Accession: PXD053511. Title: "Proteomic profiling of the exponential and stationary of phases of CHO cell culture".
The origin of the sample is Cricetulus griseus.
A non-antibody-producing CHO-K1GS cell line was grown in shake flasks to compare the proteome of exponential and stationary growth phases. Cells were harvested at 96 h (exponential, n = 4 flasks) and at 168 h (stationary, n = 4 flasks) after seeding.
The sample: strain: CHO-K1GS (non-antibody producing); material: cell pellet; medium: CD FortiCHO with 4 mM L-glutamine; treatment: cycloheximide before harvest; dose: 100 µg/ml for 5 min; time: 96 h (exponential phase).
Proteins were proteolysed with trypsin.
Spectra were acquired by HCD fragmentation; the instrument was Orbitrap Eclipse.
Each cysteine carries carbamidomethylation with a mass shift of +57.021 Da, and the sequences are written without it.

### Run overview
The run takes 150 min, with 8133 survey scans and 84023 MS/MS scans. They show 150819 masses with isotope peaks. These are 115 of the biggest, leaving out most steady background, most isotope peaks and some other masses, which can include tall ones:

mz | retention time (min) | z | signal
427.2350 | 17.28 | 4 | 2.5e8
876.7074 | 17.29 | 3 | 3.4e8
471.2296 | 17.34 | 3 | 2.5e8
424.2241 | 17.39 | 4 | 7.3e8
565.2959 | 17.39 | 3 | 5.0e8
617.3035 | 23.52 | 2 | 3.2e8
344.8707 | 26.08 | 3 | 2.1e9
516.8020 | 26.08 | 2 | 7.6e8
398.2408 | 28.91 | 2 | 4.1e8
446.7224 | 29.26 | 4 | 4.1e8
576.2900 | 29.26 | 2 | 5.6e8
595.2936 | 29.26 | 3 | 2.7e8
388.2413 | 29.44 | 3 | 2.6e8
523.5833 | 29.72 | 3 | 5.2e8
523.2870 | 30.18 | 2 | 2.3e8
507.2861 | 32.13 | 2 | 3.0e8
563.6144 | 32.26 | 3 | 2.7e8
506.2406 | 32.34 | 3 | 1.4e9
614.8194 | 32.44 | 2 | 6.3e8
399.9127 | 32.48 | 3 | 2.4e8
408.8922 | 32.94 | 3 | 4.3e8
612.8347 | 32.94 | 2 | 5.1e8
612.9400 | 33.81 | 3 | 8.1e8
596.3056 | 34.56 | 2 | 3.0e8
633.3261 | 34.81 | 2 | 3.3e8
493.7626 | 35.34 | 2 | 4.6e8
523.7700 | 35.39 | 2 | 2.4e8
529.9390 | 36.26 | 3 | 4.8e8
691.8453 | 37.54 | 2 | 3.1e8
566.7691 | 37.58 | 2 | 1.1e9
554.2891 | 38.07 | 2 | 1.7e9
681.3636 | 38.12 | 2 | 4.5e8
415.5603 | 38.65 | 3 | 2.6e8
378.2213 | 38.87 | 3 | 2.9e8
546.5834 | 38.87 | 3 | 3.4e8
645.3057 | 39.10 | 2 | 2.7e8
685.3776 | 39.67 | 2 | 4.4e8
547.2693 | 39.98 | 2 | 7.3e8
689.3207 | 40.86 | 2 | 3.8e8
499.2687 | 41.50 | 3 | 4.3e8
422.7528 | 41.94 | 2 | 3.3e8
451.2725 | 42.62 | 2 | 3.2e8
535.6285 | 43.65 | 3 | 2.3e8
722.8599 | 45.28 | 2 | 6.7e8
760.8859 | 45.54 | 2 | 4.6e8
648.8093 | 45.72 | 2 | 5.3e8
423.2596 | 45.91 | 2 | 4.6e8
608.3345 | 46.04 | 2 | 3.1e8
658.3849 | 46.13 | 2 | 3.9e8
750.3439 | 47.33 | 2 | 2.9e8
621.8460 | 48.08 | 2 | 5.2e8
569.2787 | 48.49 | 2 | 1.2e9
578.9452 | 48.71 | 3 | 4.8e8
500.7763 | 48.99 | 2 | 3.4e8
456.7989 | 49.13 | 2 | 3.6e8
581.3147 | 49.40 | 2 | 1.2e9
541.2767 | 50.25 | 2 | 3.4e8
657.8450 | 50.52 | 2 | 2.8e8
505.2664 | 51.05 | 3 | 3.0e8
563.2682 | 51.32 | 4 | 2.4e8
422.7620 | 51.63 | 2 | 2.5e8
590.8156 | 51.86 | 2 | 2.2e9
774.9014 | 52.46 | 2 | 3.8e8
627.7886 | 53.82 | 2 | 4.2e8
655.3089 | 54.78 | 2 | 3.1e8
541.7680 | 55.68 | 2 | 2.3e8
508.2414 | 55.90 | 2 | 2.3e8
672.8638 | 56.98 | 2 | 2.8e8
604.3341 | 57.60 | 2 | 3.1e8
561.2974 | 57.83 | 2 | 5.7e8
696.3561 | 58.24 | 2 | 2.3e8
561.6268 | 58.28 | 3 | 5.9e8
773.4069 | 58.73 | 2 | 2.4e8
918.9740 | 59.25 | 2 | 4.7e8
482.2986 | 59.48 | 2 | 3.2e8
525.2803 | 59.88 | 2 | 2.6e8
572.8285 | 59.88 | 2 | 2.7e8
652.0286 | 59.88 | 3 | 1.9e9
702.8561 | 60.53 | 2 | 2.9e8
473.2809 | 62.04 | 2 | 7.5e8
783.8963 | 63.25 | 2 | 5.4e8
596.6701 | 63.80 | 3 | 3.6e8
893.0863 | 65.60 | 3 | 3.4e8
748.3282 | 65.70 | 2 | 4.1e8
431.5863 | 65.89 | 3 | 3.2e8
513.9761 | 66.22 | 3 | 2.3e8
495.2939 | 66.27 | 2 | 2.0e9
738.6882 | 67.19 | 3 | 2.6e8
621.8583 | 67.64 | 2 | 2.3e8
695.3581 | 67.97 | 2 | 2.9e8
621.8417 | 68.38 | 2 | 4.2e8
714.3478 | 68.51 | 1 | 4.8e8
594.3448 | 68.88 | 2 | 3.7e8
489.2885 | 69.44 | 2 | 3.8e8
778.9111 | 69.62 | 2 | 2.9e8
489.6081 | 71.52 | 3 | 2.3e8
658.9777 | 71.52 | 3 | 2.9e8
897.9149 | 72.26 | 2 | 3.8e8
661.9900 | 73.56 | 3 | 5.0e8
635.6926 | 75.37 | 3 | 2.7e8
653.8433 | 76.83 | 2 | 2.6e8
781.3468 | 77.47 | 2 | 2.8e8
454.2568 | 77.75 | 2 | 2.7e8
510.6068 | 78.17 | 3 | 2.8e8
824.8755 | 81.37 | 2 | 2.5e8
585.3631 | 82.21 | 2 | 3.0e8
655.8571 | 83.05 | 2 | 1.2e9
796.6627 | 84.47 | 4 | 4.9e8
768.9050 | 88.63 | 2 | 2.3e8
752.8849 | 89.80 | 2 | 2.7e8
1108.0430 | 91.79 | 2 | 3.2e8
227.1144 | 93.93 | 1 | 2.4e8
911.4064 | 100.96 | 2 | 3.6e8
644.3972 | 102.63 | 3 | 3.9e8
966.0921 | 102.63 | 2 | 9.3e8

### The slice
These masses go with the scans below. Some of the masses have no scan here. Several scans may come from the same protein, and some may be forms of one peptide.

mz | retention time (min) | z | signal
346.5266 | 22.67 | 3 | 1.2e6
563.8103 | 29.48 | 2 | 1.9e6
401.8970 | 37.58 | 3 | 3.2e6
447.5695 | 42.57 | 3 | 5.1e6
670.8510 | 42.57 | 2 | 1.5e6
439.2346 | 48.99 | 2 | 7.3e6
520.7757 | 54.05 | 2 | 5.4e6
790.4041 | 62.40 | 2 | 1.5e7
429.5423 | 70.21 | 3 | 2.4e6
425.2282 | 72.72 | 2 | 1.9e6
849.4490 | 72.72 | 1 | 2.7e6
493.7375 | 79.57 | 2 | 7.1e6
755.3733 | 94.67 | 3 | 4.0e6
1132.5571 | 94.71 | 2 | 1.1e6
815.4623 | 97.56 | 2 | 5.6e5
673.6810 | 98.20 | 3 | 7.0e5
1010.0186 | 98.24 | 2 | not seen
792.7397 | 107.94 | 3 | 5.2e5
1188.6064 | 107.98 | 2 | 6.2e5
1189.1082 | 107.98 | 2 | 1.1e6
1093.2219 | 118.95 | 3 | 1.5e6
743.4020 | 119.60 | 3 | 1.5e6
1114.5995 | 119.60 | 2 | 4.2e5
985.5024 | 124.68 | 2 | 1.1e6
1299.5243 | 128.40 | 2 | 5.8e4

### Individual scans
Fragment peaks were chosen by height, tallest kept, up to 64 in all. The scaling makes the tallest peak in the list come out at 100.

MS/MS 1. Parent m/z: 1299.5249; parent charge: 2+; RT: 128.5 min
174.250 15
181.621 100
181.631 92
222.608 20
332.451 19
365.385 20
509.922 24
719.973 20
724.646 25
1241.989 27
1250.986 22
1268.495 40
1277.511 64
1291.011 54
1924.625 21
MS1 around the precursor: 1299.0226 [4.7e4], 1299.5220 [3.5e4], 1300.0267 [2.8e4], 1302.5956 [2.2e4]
Interpretation: not identified

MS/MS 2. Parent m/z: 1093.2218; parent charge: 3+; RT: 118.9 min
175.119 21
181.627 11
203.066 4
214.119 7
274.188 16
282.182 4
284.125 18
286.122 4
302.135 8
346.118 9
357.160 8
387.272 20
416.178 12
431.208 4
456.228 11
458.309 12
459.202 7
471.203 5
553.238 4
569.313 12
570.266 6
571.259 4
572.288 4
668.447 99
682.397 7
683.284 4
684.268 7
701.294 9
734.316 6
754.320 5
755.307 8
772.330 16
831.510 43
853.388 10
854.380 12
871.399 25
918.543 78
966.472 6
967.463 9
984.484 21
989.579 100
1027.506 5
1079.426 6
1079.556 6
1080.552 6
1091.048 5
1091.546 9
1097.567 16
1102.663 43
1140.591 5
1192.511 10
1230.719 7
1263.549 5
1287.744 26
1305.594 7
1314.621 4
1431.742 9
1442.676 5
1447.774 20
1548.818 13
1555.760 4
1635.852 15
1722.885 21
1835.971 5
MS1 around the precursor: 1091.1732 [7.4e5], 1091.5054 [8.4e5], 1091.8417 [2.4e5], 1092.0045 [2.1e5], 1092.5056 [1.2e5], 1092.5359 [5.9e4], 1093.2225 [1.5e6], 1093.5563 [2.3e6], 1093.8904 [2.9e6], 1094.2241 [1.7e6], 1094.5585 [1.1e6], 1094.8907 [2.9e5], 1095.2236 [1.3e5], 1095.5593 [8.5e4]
Interpretation: DSVNPGMAVLLGCGALSSTCGQLASYPLALVR 0.99
Peaks accounted for:
175.119 → y1
274.188 → y2
387.272 → y3
458.309 → y4
668.447 → y6
831.510 → y7
918.543 → y8
989.579 → y9
1102.663 → y10
1230.719 → y11
1287.744 → y12
1447.774 → y13
1548.818 → y14
1635.852 → y15
1722.885 → y16
1835.971 → y17
1091.048 → y21 2+
1431.742 → y28 2+
203.066 → b2
302.135 → b3
416.178 → b4
701.294 → b7
772.330 → b8
871.399 → b9
984.484 → b10
1097.567 → b11
1314.621 → b13
1442.676 → b15
1555.760 → b16
284.125 → b3-H2O
683.284 → b7-H2O
684.268 → b7-NH3
754.320 → b8-H2O
755.307 → b8-NH3
853.388 → b9-H2O
854.380 → b9-NH3
966.472 → b10-H2O
967.463 → b10-NH3
1079.556 → b11-H2O
214.119 → int(VN)
282.182 → int(PLA)
286.122 → int(PGM)
346.118 → int(CGQ)
357.160 → int(PGMA)
456.228 → int(PGMAV)
459.202 → int(CGQL)
569.313 → int(PGMAVL)
1080.552 → b11-H2O iso1
1091.546 → y21 2+ iso1

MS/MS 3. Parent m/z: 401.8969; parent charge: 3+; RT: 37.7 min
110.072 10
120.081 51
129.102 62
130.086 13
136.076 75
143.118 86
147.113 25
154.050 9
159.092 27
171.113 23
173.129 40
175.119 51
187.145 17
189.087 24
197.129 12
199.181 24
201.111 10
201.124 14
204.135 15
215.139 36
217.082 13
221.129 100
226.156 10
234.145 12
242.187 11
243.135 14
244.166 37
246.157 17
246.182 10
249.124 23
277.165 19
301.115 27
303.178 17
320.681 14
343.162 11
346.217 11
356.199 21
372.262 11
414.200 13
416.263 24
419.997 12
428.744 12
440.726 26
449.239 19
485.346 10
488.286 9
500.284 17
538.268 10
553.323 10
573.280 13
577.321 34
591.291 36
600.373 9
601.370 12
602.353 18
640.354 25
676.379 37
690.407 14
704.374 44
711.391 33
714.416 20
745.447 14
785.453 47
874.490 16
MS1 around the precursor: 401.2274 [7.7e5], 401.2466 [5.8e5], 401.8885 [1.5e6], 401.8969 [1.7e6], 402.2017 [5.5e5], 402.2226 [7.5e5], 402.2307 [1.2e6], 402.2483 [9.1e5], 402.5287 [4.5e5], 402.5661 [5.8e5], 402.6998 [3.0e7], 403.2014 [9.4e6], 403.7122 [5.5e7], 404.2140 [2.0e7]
Interpretation: AVTFANDLKPK 0.99
Peaks accounted for:
147.113 → y1
244.166 → y2
372.262 → y3
485.346 → y4
600.373 → y5
714.416 → y6
785.453 → y7
171.113 → b2
129.102 → y1-H2O
130.086 → y1-NH3
226.156 → y2-H2O
143.118 → a2
301.115 → int(AND)
343.162 → int(NDL)
414.200 → int(ANDL)
120.081 → immonium F
Another precursor seems to contribute: SGYWASHLAGR/3 at m/z 402.20, with y1 175.119, y3 303.178, y4 416.263, y5 553.323, y6 640.354, y7 711.391

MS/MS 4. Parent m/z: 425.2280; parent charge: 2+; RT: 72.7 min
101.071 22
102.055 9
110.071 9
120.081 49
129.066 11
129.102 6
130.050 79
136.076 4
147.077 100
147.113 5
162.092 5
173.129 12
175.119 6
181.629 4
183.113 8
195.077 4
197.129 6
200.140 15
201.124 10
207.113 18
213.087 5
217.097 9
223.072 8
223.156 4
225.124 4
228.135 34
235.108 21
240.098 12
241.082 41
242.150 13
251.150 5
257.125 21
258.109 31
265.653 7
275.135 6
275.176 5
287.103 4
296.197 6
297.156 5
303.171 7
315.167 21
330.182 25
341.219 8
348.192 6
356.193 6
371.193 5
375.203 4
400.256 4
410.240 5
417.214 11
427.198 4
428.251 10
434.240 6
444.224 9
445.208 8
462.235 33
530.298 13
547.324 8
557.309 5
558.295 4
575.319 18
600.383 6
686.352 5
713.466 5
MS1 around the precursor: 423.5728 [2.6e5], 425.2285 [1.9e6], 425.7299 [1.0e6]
Interpretation: FSLNLQQ 0.99
Peaks accounted for:
147.077 → y1
275.135 → y2
235.108 → b2
348.192 → b3
462.235 → b4
575.319 → b5
129.066 → y1-H2O
130.050 → y1-NH3
257.125 → y2-H2O
258.109 → y2-NH3
371.193 → y3-NH3
217.097 → b2-H2O
330.182 → b3-H2O
444.224 → b4-H2O
445.208 → b4-NH3
557.309 → b5-H2O
558.295 → b5-NH3
686.352 → b6-NH3
207.113 → a2
434.240 → a4
547.324 → a5
173.129 → int(SL-CO)
183.113 → int(SL-H2O)
200.140 → int(LN-CO)
201.124 → int(SL)
228.135 → int(LN)
242.150 → int(LQ)
297.156 → int(SLN-H2O)
315.167 → int(SLN)
341.219 → int(LNL)
356.193 → int(NLQ)
428.251 → int(SLNL)
101.071 → immonium Q
120.081 → immonium F

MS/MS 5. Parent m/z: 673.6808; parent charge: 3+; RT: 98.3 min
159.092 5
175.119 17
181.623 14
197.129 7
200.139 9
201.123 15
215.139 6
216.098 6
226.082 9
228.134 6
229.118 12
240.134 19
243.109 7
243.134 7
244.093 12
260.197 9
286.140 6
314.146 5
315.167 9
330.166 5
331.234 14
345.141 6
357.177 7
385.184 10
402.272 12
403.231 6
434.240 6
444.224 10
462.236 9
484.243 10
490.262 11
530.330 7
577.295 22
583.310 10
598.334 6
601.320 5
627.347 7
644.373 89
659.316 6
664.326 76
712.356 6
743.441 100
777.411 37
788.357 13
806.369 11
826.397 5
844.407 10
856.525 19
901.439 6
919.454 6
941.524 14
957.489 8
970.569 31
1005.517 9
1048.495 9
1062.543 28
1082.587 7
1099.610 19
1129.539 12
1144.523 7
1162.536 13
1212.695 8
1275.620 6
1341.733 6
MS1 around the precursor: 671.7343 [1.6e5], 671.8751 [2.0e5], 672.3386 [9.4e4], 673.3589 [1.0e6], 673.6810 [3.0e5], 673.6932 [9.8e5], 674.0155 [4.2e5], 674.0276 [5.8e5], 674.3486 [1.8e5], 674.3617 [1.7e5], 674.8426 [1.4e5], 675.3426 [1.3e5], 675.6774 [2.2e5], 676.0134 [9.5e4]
Interpretation: VETATVENIGDLLSSSIDR 0.99
Peaks accounted for:
175.119 → y1
403.231 → y3
490.262 → y4
577.295 → y5
664.326 → y6
777.411 → y7
1005.517 → y9
1062.543 → y10
229.118 → b2
330.166 → b3
601.320 → b6
844.407 → b8
957.489 → b9
1129.539 → b11
484.243 → b5-H2O
583.310 → b6-H2O
712.356 → b7-H2O
826.397 → b8-H2O
201.123 → a2
286.140 → int(IGD)
357.177 → int(ENI)
Another precursor seems to contribute: GTVGFSGAELENLVNQAALK/3 at m/z 673.36, with y2 260.197, b4 315.167, y3 331.234, y4 402.272, b5 462.236, y5 530.330, y6 644.373, y7 743.441, b9 806.369, y8 856.525, b10 919.454, y9 970.569, b11 1048.495, y10 1099.610, b12 1162.536, y11 1212.695, b13 1275.620, y12 1341.733

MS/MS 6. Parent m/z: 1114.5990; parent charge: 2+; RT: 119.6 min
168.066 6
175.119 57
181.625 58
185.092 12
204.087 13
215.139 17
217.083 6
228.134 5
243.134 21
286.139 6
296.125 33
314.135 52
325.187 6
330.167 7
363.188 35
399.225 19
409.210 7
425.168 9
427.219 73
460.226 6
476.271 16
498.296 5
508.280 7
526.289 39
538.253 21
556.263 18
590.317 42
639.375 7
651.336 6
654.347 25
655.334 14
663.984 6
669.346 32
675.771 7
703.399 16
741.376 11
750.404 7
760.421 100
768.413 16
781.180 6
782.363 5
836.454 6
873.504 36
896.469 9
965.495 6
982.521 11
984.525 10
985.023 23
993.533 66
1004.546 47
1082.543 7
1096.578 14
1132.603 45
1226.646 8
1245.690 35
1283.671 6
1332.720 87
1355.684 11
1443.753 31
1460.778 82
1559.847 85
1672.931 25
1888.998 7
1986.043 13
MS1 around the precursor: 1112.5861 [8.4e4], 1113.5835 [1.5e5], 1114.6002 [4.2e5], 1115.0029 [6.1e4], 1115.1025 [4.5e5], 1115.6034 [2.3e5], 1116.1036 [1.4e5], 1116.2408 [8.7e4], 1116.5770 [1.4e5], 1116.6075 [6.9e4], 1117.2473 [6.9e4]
Interpretation: IEPSEIVQSLQMLGLNLSEK 0.99
Peaks accounted for:
363.188 → y3
476.271 → y4
590.317 → y5
703.399 → y6
760.421 → y7
873.504 → y8
1004.546 → y9
1132.603 → y10
1245.690 → y11
1332.720 → y12
1460.778 → y13
1559.847 → y14
1672.931 → y15
1888.998 → y17
1986.043 → y18
993.533 → y18 2+
243.134 → b2
427.219 → b4
556.263 → b5
669.346 → b6
768.413 → b7
896.469 → b8
1355.684 → b12
1443.753 → y13-NH3
984.525 → y18-H2O 2+
985.023 → y18-NH3 2+
409.210 → b4-H2O
538.253 → b5-H2O
651.336 → b6-H2O
750.404 → b7-H2O
965.495 → b9-H2O
215.139 → a2
399.225 → a4
185.092 → int(PS)
217.083 → int(SE)
228.134 → int(VQ)
296.125 → int(EPS-H2O)
314.135 → int(EPS)
330.167 → int(SEI)
460.226 → int(SLQM)
526.289 → int(PSEIV)
654.347 → int(PSEIVQ)

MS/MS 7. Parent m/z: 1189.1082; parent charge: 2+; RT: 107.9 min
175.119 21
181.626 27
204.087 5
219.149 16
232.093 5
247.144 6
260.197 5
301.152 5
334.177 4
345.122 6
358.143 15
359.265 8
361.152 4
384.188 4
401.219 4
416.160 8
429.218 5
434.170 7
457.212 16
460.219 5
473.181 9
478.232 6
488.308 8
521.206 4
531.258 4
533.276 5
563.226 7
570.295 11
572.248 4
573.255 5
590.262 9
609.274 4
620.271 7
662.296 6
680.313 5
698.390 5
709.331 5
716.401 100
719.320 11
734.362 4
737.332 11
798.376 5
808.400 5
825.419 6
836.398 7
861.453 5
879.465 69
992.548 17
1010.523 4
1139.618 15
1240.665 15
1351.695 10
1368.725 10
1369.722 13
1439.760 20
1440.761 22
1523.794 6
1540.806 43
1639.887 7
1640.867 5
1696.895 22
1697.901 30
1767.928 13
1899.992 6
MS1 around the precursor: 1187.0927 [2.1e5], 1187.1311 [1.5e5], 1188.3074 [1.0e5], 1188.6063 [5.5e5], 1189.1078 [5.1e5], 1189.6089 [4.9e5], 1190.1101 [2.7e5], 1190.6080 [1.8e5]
Interpretation: FVSGSMAGVTAQTFIYPMEVLK as its M+1 isotope 0.99
Peaks accounted for:
260.197 → y2
359.265 → y3
488.308 → y4
716.401 → y6
879.465 → y7
992.548 → y8
1139.618 → y9
1240.665 → y10
1368.725 → y11
1439.760 → y12
1540.806 → y13
1639.887 → y14
1696.895 → y15
1767.928 → y16
247.144 → b2
334.177 → b3
478.232 → b5
609.274 → b6
680.313 → b7
737.332 → b8
836.398 → b9
698.390 → y6-H2O
861.453 → y7-H2O
1351.695 → y11-NH3
1523.794 → y13-NH3
460.219 → b5-H2O
662.296 → b7-H2O
719.320 → b8-H2O
219.149 → a2
709.331 → a8
808.400 → a9
232.093 → int(SGS)
301.152 → int(TAQ)
358.143 → int(PME)
457.212 → int(PMEV)
521.206 → int(YPME)
570.295 → int(PMEVL)
1369.722 → y11 iso1
1440.761 → y12 iso1
1697.901 → y15 iso1

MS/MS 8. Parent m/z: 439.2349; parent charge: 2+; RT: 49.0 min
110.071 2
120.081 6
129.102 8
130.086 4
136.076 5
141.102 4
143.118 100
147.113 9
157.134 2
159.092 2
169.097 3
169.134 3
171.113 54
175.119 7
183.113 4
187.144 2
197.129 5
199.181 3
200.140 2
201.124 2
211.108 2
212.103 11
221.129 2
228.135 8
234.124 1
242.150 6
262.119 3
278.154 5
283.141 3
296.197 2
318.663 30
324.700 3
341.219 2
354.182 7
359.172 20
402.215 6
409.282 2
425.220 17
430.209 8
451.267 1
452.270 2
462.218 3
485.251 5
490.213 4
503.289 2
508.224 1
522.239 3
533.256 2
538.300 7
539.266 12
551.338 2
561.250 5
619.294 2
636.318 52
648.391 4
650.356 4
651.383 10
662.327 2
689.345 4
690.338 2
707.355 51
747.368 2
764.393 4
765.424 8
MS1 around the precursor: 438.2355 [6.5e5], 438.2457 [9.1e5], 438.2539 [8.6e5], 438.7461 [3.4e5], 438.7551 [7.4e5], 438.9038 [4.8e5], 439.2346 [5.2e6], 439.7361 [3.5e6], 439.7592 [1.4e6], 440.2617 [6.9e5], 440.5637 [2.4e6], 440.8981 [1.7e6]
Interpretation: GIAPNFMK 0.95
Peaks accounted for:
147.113 → y1
278.154 → y2
425.220 → y3
539.266 → y4
636.318 → y5
318.663 → y5 2+
707.355 → y6
354.182 → y6 2+
171.113 → b2
242.150 → b3
129.102 → y1-H2O
130.086 → y1-NH3
522.239 → y4-NH3
619.294 → y5-NH3
402.215 → y7-NH3 2+
143.118 → a2
141.102 → int(AP-CO)
169.097 → int(AP)
212.103 → int(PN)
234.124 → int(NF-CO)
262.119 → int(NF)
283.141 → int(APN)
359.172 → int(PNF)
430.209 → int(APNF)
490.213 → int(PNFM)
120.081 → immonium F

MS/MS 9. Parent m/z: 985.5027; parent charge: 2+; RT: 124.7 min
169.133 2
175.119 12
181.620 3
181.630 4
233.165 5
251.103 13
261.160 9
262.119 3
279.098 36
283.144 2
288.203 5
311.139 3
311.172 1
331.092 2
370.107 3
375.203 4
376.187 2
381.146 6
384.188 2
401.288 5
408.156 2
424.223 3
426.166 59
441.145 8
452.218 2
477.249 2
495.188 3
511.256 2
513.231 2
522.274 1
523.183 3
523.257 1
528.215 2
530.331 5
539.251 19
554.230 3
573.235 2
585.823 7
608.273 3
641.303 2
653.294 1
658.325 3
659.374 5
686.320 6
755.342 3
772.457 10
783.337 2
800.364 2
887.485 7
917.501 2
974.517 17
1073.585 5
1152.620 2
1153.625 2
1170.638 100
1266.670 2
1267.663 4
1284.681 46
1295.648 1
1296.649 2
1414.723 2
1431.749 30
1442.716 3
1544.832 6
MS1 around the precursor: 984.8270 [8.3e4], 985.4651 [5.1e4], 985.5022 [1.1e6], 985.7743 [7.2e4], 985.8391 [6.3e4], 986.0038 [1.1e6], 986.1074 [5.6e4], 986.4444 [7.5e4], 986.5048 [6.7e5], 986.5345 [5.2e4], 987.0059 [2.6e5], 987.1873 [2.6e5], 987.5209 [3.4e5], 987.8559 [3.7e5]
Interpretation: DYFLFNPVSDIEEIIR 0.99
Peaks accounted for:
175.119 → y1
288.203 → y2
401.288 → y3
530.331 → y4
659.374 → y5
772.457 → y6
887.485 → y7
974.517 → y8
1073.585 → y9
1170.638 → y10
585.823 → y10 2+
1284.681 → y11
1431.749 → y12
1544.832 → y13
279.098 → b2
426.166 → b3
539.251 → b4
686.320 → b5
800.364 → b6
1152.620 → y10-H2O
1266.670 → y11-H2O
1267.663 → y11-NH3
1414.723 → y12-NH3
408.156 → b3-H2O
783.337 → b6-NH3
251.103 → a2
511.256 → a4
658.325 → a5
233.165 → int(FL-CO)
261.160 → int(FL)
262.119 → int(FN)
283.144 → int(YF-CO)
311.139 → int(YF)
311.172 → int(NPV)
375.203 → int(LFN)
424.223 → int(YFL)
522.274 → int(FLFN)
1153.625 → y10-H2O iso1

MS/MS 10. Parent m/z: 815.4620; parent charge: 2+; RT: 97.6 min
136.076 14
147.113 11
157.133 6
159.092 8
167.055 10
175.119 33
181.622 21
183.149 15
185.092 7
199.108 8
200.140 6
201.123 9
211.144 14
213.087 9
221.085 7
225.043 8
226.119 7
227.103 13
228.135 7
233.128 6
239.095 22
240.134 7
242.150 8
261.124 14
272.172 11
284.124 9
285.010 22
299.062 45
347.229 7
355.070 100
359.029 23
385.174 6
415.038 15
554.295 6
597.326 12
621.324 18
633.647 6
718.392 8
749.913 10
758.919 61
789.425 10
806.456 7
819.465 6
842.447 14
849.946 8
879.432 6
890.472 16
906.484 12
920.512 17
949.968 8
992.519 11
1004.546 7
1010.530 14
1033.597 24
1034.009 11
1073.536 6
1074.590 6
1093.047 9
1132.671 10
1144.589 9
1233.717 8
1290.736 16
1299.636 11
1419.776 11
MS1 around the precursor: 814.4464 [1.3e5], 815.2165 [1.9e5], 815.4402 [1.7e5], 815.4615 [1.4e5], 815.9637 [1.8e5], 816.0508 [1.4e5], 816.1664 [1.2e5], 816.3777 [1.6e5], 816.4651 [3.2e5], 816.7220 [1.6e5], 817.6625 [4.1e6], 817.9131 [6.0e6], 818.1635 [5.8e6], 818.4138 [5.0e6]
Interpretation: IPEGTVLTLDMLTVK 0.99
Peaks accounted for:
147.113 → y1
347.229 → y3
819.465 → y7
920.512 → y8
1033.597 → y9
1132.671 → y10
1233.717 → y11
1290.736 → y12
1419.776 → y13
758.919 → y14 2+
211.144 → b2
597.326 → b6
749.913 → y14-H2O 2+
183.149 → a2
806.456 → parent-H2O 2+
284.124 → int(PEG)
385.174 → int(PEGT)
Another precursor seems to contribute: SLTHTQAASLPYVALTAWSAINK/3 at m/z 815.11, with b2 201.123, y6 718.392, y7 789.425, y8 890.472, b10 1010.530, y10 1074.590

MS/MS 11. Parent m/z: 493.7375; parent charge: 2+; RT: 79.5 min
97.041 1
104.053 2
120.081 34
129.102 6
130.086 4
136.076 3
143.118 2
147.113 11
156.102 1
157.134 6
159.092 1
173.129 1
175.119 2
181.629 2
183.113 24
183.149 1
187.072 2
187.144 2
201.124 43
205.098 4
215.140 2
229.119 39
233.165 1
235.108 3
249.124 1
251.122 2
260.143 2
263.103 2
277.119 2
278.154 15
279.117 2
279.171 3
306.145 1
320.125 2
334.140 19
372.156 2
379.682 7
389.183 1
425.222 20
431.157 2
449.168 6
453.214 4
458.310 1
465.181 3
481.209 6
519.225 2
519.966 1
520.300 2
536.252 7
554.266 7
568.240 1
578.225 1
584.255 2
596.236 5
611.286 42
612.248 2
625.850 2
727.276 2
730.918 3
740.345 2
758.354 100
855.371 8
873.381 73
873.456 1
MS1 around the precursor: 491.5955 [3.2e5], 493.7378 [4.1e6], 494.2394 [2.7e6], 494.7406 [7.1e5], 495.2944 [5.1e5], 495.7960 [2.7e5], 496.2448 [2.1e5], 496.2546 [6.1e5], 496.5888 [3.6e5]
Interpretation: LDFGEFMK 0.99
Peaks accounted for:
147.113 → y1
278.154 → y2
425.222 → y3
554.266 → y4
611.286 → y5
306.145 → y5 2+
758.354 → y6
379.682 → y6 2+
873.381 → y7
229.119 → b2
129.102 → y1-H2O
130.086 → y1-NH3
260.143 → y2-H2O
536.252 → y4-H2O
740.345 → y6-H2O
855.371 → y7-H2O
201.124 → a2
187.072 → int(GE)
205.098 → int(FG)
235.108 → int(DF-CO)
249.124 → int(EF-CO)
251.122 → int(FM-CO)
263.103 → int(DF)
277.119 → int(EF)
279.117 → int(FM)
320.125 → int(DFG)
334.140 → int(FGE)
449.168 → int(DFGE)
465.181 → int(GEFM)
481.209 → int(FGEF)
104.053 → immonium M
120.081 → immonium F

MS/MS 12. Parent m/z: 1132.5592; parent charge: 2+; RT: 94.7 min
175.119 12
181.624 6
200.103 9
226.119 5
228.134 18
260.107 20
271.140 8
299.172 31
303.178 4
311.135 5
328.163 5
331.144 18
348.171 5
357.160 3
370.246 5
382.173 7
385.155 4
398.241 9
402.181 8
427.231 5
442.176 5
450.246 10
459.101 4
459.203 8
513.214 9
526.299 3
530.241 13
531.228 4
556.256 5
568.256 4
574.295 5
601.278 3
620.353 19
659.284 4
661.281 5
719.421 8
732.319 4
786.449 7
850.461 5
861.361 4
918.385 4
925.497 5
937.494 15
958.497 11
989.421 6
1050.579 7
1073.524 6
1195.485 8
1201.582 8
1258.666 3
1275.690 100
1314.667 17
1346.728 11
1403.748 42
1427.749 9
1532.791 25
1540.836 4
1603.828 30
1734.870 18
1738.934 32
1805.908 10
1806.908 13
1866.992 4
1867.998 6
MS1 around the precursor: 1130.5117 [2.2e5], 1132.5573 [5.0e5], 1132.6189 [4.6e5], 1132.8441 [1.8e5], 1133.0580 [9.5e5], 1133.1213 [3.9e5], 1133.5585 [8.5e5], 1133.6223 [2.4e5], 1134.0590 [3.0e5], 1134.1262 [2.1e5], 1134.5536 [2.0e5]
Interpretation: MQAQAMAEGAPQLSMVGLFQR 0.99
Peaks accounted for:
175.119 → y1
303.178 → y2
450.246 → y3
620.353 → y5
719.421 → y6
850.461 → y7
937.494 → y8
1050.579 → y9
1275.690 → y11
1346.728 → y12
1403.748 → y13
1532.791 → y14
1603.828 → y15
1734.870 → y16
1805.908 → y17
260.107 → b2
331.144 → b3
459.203 → b4
530.241 → b5
661.281 → b6
732.319 → b7
861.361 → b8
918.385 → b9
989.421 → b10
1258.666 → y11-NH3
442.176 → b4-NH3
513.214 → b5-NH3
200.103 → int(QA)
226.119 → int(PQ)
271.140 → int(AQA)
328.163 → int(QAQ)
402.181 → int(AQAM)
1806.908 → y17 iso1

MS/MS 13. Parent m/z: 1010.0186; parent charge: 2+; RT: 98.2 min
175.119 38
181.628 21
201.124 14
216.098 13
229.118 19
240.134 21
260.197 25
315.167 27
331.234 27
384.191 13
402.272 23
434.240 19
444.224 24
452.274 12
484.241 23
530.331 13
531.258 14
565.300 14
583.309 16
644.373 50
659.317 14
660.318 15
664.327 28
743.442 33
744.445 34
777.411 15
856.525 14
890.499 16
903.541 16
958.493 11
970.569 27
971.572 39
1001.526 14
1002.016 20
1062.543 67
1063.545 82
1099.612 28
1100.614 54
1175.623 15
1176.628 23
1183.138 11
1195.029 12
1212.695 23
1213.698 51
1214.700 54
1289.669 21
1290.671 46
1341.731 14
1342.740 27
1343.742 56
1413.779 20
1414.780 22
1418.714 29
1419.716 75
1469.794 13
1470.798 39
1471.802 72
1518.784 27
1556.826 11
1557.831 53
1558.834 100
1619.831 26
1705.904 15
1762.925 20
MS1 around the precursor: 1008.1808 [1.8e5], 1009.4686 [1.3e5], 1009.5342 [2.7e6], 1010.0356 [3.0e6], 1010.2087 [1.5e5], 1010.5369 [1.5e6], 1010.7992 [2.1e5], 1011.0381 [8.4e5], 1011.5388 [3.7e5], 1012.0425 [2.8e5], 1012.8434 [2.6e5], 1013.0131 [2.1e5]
Same neutral mass as scan 5, in a different charge state and at about the same time. Shared peaks include that scan's b2, y1, y6, y7 and y10.
Interpretation: VETATVENIGDLLSSSIDR 0.99
Peaks accounted for:
175.119 → y1
664.327 → y6
777.411 → y7
890.499 → y8
1062.543 → y10
1175.623 → y11
1289.669 → y12
1418.714 → y13
229.118 → b2
484.241 → b5-H2O
583.309 → b6-H2O
201.124 → a2
1063.545 → y10 iso1
Another precursor seems to contribute: GTVGFSGAELENLVNQAALK/2 at m/z 1009.53, with y2 260.197, b4 315.167, y3 331.234, y4 402.272, y5 530.331, y6 644.373, y7 743.442, y8 856.525, y9 970.569, y10 1099.612, y11 1212.695, y12 1341.731, y14 1469.794, y15 1556.826

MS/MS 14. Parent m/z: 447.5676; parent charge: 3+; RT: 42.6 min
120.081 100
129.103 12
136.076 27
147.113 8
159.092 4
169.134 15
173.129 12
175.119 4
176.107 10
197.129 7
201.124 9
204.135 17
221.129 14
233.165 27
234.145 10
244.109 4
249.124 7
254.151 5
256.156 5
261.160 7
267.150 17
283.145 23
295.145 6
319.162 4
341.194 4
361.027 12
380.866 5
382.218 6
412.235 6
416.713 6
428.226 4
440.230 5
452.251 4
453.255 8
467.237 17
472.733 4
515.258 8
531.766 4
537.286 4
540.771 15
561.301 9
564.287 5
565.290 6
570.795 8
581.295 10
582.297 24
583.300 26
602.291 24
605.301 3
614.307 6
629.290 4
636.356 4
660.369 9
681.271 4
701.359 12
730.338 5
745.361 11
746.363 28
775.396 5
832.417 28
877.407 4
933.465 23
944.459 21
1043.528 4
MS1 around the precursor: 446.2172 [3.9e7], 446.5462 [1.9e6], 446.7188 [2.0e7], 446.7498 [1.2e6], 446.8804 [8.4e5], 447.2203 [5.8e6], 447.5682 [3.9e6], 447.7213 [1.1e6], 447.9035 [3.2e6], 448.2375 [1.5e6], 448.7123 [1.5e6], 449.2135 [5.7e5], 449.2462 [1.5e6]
Interpretation: IFFTGDVNKDGK 0.99
Peaks accounted for:
147.113 → y1
204.135 → y2
319.162 → y3
561.301 → y5
660.369 → y6
775.396 → y7
832.417 → y8
416.713 → y8 2+
933.465 → y9
467.237 → y9 2+
540.771 → y10 2+
614.307 → y11 2+
261.160 → b2
129.103 → y1-H2O
531.766 → y10-H2O 2+
605.301 → y11-H2O 2+
877.407 → b8-NH3
233.165 → a2
120.081 → immonium F
Another precursor seems to contribute: LSPVGWVSSSHGK/3 at m/z 447.57, with b2 201.124, y3 341.194, y4 428.226, y5 515.258, y6 602.291, y7 701.359, y9 944.459, y10 1043.528

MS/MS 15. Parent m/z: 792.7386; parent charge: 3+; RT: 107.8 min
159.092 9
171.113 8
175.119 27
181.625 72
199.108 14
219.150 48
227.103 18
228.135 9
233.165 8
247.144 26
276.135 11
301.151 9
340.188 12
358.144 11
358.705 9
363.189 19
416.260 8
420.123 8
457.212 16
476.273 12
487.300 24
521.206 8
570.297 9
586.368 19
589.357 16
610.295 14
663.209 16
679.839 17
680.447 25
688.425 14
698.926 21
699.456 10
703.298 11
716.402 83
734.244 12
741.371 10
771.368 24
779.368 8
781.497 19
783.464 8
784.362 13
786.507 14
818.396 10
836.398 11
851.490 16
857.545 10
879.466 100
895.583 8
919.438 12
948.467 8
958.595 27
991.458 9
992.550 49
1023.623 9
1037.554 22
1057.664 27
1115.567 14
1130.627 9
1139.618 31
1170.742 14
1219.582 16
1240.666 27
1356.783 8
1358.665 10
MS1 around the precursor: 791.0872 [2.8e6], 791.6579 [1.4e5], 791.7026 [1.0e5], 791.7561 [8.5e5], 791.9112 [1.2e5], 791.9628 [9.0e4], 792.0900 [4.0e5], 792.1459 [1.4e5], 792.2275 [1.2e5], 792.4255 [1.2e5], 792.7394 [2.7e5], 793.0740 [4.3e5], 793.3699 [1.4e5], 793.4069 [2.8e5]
Interpretation: FVSGSMAGVTAQTFIYPMEVLK 0.90
Peaks accounted for:
716.402 → y6
358.705 → y6 2+
879.466 → y7
992.550 → y8
1139.618 → y9
1240.666 → y10
247.144 → b2
836.398 → b9
919.438 → b10-H2O
1219.582 → b13-H2O
219.150 → a2
228.135 → int(AGV)
301.151 → int(TAQ)
358.144 → int(PME)
457.212 → int(PMEV)
521.206 → int(YPME)
570.297 → int(PMEVL)

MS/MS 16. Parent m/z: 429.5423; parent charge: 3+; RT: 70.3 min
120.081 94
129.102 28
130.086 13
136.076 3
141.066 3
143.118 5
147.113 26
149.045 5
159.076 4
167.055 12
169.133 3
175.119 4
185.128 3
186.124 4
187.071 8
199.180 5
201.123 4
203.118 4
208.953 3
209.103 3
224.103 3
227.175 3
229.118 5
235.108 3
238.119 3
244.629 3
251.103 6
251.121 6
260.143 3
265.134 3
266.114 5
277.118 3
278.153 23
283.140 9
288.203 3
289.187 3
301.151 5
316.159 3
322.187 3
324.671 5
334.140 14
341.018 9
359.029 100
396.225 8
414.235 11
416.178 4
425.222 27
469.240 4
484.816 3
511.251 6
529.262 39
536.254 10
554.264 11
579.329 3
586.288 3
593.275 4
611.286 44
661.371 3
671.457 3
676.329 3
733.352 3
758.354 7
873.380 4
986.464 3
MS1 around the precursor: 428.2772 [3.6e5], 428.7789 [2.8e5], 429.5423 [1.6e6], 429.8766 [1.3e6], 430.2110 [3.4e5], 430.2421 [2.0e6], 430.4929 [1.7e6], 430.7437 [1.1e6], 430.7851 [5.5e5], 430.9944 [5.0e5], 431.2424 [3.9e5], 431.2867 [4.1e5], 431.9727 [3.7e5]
Compared with scan 11, this peptide measures about 300.14 Da heavier. The peaks in common include scan 11's y1, y2, y3, y4, y5, y6 and y7. Moved by the same mass: that scan's b2 to 529.262 (b5 here).
Interpretation: DGKLDFGEFMK 0.99
Peaks accounted for:
147.113 → y1
278.153 → y2
425.222 → y3
554.264 → y4
611.286 → y5
758.354 → y6
873.380 → y7
986.464 → y8
301.151 → b3
414.235 → b4
529.262 → b5
265.134 → b5 2+
676.329 → b6
733.352 → b7
129.102 → y1-H2O
130.086 → y1-NH3
260.143 → y2-H2O
536.254 → y4-H2O
593.275 → y5-H2O
283.140 → b3-H2O
396.225 → b4-H2O
511.251 → b5-H2O
159.076 → int(GE-CO)
186.124 → int(GK)
187.071 → int(GE)
201.123 → int(LD-CO)
229.118 → int(LD)
277.118 → int(EF)
334.140 → int(FGE)
120.081 → immonium F

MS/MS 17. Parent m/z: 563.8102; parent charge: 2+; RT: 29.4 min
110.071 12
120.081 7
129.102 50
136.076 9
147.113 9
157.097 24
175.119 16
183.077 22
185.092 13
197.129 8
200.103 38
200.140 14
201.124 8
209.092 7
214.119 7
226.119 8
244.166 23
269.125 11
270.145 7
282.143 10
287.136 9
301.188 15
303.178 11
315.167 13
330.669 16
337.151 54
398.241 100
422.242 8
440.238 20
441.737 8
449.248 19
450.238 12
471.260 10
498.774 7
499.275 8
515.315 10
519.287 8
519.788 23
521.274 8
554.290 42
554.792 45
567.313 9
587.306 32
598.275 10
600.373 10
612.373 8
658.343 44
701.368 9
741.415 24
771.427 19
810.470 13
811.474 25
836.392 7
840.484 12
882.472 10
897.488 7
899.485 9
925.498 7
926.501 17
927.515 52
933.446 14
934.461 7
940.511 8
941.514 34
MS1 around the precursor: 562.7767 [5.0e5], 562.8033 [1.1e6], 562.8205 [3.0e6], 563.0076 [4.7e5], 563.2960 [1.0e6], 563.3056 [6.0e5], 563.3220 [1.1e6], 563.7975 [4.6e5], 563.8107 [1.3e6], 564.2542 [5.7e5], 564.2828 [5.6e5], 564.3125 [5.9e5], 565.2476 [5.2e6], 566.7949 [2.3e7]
Interpretation: AQSVETLPPGK 0.99
Peaks accounted for:
147.113 → y1
301.188 → y3
398.241 → y4
612.373 → y6
741.415 → y7
840.484 → y8
927.515 → y9
200.103 → b2
287.136 → b3
129.102 → y1-H2O
519.287 → y10-H2O 2+
183.077 → b2-NH3
269.125 → b3-H2O
315.167 → int(QSV)
Another precursor seems to contribute: EPQLAFHQR/2 at m/z 563.30, with y1 175.119, y2 303.178, y3 440.238, y4 587.306, y5 658.343, y6 771.427, y7 899.485

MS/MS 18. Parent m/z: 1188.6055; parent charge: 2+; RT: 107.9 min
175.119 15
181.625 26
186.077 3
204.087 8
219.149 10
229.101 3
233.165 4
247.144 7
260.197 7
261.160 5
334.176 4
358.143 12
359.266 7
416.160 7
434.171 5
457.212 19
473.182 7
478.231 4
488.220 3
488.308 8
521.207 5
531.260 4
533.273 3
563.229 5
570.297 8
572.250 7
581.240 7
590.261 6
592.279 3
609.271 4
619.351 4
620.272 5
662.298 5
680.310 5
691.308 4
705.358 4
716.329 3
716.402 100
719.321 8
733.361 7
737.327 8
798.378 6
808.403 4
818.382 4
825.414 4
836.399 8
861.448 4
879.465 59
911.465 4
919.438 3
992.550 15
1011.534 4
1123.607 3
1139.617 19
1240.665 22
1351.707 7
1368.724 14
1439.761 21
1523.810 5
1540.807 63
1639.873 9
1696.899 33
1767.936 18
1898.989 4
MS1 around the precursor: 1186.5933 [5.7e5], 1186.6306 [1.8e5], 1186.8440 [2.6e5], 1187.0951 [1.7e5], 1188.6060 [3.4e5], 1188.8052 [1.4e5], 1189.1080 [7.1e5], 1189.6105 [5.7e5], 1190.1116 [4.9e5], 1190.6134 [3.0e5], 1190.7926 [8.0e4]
The same neutral mass as scan 15, at another charge and at about the same time. Recurring here: scan 15's b2, b9, y6, y7, y8, y9 and y10.
Interpretation: FVSGSMAGVTAQTFIYPMEVLK 0.99
Peaks accounted for:
260.197 → y2
359.266 → y3
488.308 → y4
619.351 → y5
716.402 → y6
879.465 → y7
992.550 → y8
1139.617 → y9
1240.665 → y10
1368.724 → y11
1439.761 → y12
1540.807 → y13
1639.873 → y14
1696.899 → y15
1767.936 → y16
1898.989 → y17
247.144 → b2
334.176 → b3
478.231 → b5
609.271 → b6
680.310 → b7
737.327 → b8
836.399 → b9
861.448 → y7-H2O
1351.707 → y11-NH3
662.298 → b7-H2O
719.321 → b8-H2O
818.382 → b9-H2O
919.438 → b10-H2O
219.149 → a2
808.403 → a9
229.101 → int(PM)
233.165 → int(FI-CO)
261.160 → int(FI)
358.143 → int(PME)
457.212 → int(PMEV)
521.207 → int(YPME)
570.297 → int(PMEVL)

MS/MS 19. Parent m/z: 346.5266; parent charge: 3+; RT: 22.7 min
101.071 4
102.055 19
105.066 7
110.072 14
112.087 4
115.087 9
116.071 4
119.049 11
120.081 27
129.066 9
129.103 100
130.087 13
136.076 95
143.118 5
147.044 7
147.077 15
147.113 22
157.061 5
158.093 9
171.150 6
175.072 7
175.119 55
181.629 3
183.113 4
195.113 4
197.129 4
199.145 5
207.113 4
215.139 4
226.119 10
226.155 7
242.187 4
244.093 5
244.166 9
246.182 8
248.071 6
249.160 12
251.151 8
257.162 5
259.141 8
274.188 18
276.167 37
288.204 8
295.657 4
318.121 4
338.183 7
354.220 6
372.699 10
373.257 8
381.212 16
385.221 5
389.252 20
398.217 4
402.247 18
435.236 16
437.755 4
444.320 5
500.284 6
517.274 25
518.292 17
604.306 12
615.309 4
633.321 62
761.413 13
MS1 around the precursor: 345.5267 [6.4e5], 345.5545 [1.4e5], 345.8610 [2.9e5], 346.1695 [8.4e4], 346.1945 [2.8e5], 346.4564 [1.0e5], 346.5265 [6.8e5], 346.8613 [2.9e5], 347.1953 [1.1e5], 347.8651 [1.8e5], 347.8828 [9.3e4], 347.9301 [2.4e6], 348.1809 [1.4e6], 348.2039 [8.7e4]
Interpretation: YIKDEITR 0.99
Peaks accounted for:
175.119 → y1
276.167 → y2
389.252 → y3
518.292 → y4
633.321 → y5
761.413 → y6
381.212 → y6 2+
437.755 → y7 2+
158.093 → y1-NH3
500.284 → y4-H2O
615.309 → y5-H2O
372.699 → b6-H2O 2+
249.160 → a2
197.129 → int(IT-H2O)
215.139 → int(IT)
242.187 → int(IK)
102.055 → immonium E
112.087 → immonium R-NH3
136.076 → immonium Y

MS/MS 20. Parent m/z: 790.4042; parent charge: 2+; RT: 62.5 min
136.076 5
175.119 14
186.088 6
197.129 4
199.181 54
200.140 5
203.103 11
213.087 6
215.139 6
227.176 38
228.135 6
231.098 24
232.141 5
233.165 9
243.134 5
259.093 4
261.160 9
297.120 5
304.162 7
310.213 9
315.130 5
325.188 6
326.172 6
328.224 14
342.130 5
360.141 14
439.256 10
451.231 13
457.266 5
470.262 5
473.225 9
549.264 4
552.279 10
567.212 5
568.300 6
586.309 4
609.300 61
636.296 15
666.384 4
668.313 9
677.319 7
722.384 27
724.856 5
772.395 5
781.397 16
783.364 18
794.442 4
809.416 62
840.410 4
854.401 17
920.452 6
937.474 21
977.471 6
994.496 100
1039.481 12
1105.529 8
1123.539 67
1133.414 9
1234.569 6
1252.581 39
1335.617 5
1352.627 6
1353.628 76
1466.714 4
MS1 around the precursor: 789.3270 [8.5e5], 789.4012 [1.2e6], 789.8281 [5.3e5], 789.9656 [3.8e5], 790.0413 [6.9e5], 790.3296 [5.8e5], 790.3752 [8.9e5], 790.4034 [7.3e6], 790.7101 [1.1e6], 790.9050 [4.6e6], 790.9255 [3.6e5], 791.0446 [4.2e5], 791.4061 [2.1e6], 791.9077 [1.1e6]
Interpretation: LLTEEGQSLGTFER 0.99
Peaks accounted for:
175.119 → y1
304.162 → y2
451.231 → y3
552.279 → y4
609.300 → y5
722.384 → y6
809.416 → y7
937.474 → y8
994.496 → y9
1123.539 → y10
1252.581 → y11
1353.628 → y12
677.319 → y12 2+
1466.714 → y13
227.176 → b2
328.224 → b3
457.266 → b4
586.309 → b5
920.452 → y8-NH3
977.471 → y9-NH3
1105.529 → y10-H2O
1234.569 → y11-H2O
1335.617 → y12-H2O
668.313 → y12-H2O 2+
724.856 → y13-H2O 2+
310.213 → b3-H2O
439.256 → b4-H2O
568.300 → b5-H2O
840.410 → b8-H2O
199.181 → a2
781.397 → parent-H2O 2+
186.088 → int(GQ)
197.129 → int(LT-H2O)
203.103 → int(TE-CO)
213.087 → int(TE-H2O)
215.139 → int(LT)
231.098 → int(TE)
259.093 → int(EE)
297.120 → int(EGQ-H2O)
315.130 → int(EGQ)
342.130 → int(TEE-H2O)
360.141 → int(TEE)
473.225 → int(LTEE)

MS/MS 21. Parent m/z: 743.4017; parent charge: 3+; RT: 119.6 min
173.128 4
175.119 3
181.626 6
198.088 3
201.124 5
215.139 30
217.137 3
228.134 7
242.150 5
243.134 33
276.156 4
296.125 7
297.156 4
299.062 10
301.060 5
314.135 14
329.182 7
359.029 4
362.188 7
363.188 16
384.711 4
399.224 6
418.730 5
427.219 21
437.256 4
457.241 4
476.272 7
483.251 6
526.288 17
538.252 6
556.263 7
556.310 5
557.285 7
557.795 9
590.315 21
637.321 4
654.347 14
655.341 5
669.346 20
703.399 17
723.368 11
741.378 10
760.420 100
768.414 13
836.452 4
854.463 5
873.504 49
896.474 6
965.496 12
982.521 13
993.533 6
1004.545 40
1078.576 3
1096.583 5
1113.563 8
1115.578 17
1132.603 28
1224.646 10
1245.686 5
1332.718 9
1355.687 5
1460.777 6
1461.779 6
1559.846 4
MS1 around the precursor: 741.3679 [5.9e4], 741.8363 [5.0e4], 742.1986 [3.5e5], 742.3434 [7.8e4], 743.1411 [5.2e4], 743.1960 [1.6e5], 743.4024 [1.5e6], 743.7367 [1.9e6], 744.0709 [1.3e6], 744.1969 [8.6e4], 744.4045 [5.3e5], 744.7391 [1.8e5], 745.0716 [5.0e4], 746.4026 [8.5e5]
Same neutral mass as scan 6, at another charge and at about the same time. Shared peaks include that scan's y8, y9, y10, y11, y12, y13, y14 and y18 2+.
Interpretation: IEPSEIVQSLQMLGLNLSEK 0.99
Peaks accounted for:
276.156 → y2
363.188 → y3
476.272 → y4
590.315 → y5
703.399 → y6
760.420 → y7
873.504 → y8
437.256 → y8 2+
1004.545 → y9
1132.603 → y10
1245.686 → y11
1332.718 → y12
1460.777 → y13
1559.846 → y14
993.533 → y18 2+
243.134 → b2
427.219 → b4
556.263 → b5
669.346 → b6
768.414 → b7
896.474 → b8
1096.583 → b10
1224.646 → b11
1355.687 → b12
1115.578 → y10-NH3
557.795 → y10-H2O 2+
538.252 → b5-H2O
965.496 → b9-H2O
1078.576 → b10-H2O
215.139 → a2
399.224 → a4
173.128 → int(SL-CO)
201.124 → int(SL)
228.134 → int(VQ)
242.150 → int(LQ)
296.125 → int(EPS-H2O)
314.135 → int(EPS)
329.182 → int(QSL)
457.241 → int(QSLQ)
526.288 → int(PSEIV)
654.347 → int(PSEIVQ)
1461.779 → y13 iso1

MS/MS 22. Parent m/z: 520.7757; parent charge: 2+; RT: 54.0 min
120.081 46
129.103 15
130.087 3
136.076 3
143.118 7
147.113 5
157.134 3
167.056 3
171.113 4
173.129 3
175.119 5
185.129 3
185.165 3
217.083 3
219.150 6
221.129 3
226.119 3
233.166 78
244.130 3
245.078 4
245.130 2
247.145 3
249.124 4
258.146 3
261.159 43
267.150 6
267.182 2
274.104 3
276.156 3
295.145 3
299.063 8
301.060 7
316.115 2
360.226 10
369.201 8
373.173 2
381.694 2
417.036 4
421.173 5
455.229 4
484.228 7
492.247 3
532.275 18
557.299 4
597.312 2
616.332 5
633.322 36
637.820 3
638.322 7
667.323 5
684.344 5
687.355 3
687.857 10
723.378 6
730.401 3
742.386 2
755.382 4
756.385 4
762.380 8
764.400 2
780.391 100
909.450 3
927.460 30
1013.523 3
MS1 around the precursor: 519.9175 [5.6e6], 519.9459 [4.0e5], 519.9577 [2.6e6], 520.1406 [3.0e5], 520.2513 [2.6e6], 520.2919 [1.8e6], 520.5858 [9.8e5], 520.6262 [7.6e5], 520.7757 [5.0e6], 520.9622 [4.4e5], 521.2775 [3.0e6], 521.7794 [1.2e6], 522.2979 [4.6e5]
Against scan 14, the neutral mass is about 300.14 Da lighter. The peaks in common include that scan's b2 and y1. Shifted by that mass: scan 14's y6 to 360.226 (y3 here), y8 to 532.275 (y5 here), y9 to 633.322 (y6 here).
Interpretation: IFFTGDVNK 0.99
Peaks accounted for:
147.113 → y1
360.226 → y3
532.275 → y5
633.322 → y6
927.460 → y8
261.159 → b2
780.391 → b7
129.103 → y1-H2O
130.087 → y1-NH3
244.130 → y2-NH3
381.694 → y7-H2O 2+
909.450 → y8-H2O
455.229 → y8-H2O 2+
762.380 → b7-H2O
233.166 → a2
221.129 → int(FT-CO)
249.124 → int(FT)
267.150 → int(FF-CO)
274.104 → int(TGD)
295.145 → int(FF)
373.173 → int(TGDV)
421.173 → int(FTGD)
120.081 → immonium F

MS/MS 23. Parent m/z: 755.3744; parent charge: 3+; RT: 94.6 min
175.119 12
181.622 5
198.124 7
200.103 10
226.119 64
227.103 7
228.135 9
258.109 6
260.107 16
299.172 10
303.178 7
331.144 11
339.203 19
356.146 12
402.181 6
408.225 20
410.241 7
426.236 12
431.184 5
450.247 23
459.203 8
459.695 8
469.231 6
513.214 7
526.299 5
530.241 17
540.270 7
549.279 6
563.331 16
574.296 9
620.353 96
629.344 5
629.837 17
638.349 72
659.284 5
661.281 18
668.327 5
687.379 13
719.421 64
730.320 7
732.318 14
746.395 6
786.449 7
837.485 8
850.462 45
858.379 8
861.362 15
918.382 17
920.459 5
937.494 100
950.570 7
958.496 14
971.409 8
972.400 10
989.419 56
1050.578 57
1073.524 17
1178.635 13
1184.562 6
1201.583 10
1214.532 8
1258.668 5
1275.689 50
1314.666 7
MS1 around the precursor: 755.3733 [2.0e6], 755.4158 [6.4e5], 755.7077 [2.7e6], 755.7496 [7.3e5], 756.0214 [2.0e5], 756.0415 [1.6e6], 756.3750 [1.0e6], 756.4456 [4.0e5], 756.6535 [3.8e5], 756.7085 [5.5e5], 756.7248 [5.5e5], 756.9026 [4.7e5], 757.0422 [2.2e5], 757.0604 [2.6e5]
The same neutral mass as scan 12, in a different charge state and at about the same time. Recurring here: scan 12's y2, y3, y5, y6, y7, y8, y9 and y11.
Interpretation: MQAQAMAEGAPQLSMVGLFQR 0.99
Peaks accounted for:
175.119 → y1
303.178 → y2
450.247 → y3
563.331 → y4
620.353 → y5
719.421 → y6
850.462 → y7
937.494 → y8
1050.578 → y9
1178.635 → y10
1275.689 → y11
638.349 → y11 2+
260.107 → b2
331.144 → b3
459.203 → b4
530.241 → b5
661.281 → b6
732.318 → b7
861.362 → b8
918.382 → b9
989.419 → b10
1214.532 → b12
920.459 → y8-NH3
1258.668 → y11-NH3
629.344 → y11-H2O 2+
629.837 → y11-NH3 2+
513.214 → b5-NH3
971.409 → b10-H2O
972.400 → b10-NH3
198.124 → int(PQ-CO)
200.103 → int(QA)
226.119 → int(PQ)
258.109 → int(AEG)
339.203 → int(PQL)
402.181 → int(AQAM)
410.241 → int(APQL)
426.236 → int(PQLS)
Another precursor seems to contribute: VQAVQPTLILQDGDVINLGDR/3 at m/z 755.41, with b2 228.135, b3 299.172, b5 526.299, y5 574.296, y6 687.379, y7 786.449, b8 837.485, b9 950.570, y9 958.496, y10 1073.524, y11 1201.583, y12 1314.666

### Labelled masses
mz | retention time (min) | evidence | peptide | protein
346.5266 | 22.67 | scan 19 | YIKDEITR | Ikbip
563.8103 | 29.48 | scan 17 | AQSVETLPPGK | Galnt2
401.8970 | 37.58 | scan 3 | AVTFANDLKPK | Ikbip
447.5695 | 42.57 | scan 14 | IFFTGDVNKDGK | Slc25a24
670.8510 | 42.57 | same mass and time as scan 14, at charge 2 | IFFTGDVNKDGK | Slc25a24
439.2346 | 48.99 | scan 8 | GIAPNFMK | Slc25a24
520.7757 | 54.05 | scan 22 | IFFTGDVNK | Slc25a24
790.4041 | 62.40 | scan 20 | LLTEEGQSLGTFER | Slc25a24
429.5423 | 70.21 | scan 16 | DGKLDFGEFMK | Slc25a24
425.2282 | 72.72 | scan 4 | FSLNLQQ | Galnt2
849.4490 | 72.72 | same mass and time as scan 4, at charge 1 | FSLNLQQ | Galnt2
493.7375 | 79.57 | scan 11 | LDFGEFMK | Slc25a24
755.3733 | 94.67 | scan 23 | MQAQAMAEGAPQLSMVGLFQR | Slc25a24
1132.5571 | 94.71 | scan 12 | MQAQAMAEGAPQLSMVGLFQR | Slc25a24
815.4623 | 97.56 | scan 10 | IPEGTVLTLDMLTVK | Nans
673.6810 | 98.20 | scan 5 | VETATVENIGDLLSSSIDR | Ikbip
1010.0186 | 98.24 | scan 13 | VETATVENIGDLLSSSIDR | Ikbip
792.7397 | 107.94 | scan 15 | FVSGSMAGVTAQTFIYPMEVLK | Slc25a24
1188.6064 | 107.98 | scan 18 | FVSGSMAGVTAQTFIYPMEVLK | Slc25a24
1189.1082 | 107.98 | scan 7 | FVSGSMAGVTAQTFIYPMEVLK as its M+1 isotope | Slc25a24
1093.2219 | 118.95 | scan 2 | DSVNPGMAVLLGCGALSSTCGQLASYPLALVR | Slc25a24
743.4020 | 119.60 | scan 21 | IEPSEIVQSLQMLGLNLSEK | Slc25a24
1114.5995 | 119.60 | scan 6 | IEPSEIVQSLQMLGLNLSEK | Slc25a24
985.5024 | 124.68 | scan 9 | DYFLFNPVSDIEEIIR | Slc25a24
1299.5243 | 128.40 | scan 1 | unknown | -

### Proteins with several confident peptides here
- Scans 2, 6, 7, 8, 9, 11, 12, 14, 15, 16, 18, 20, 21, 22 and 23: 11 peptides of Mitochondrial adenyl nucleotide antiporter SLC25A24 (Slc25a24, A0A8C2MCZ0). These scans cover residues 63-82, 106-125, 149-164, 276-311, 377-408, 411-431 and 444-451 of its 475 residues.
- Scans 3, 5, 13 and 19: 3 peptides of IKBKB interacting protein (Ikbip, A0A8C2QIP6). These scans cover residues 203-221, 270-280 and 335-342 of its 345 residues.
- Scans 4 and 17: 2 peptides of Polypeptide N-acetylgalactosaminyltransferase (Galnt2, A0A8C2LYS8). These scans cover residues 64-74 and 564-570 of its 570 residues.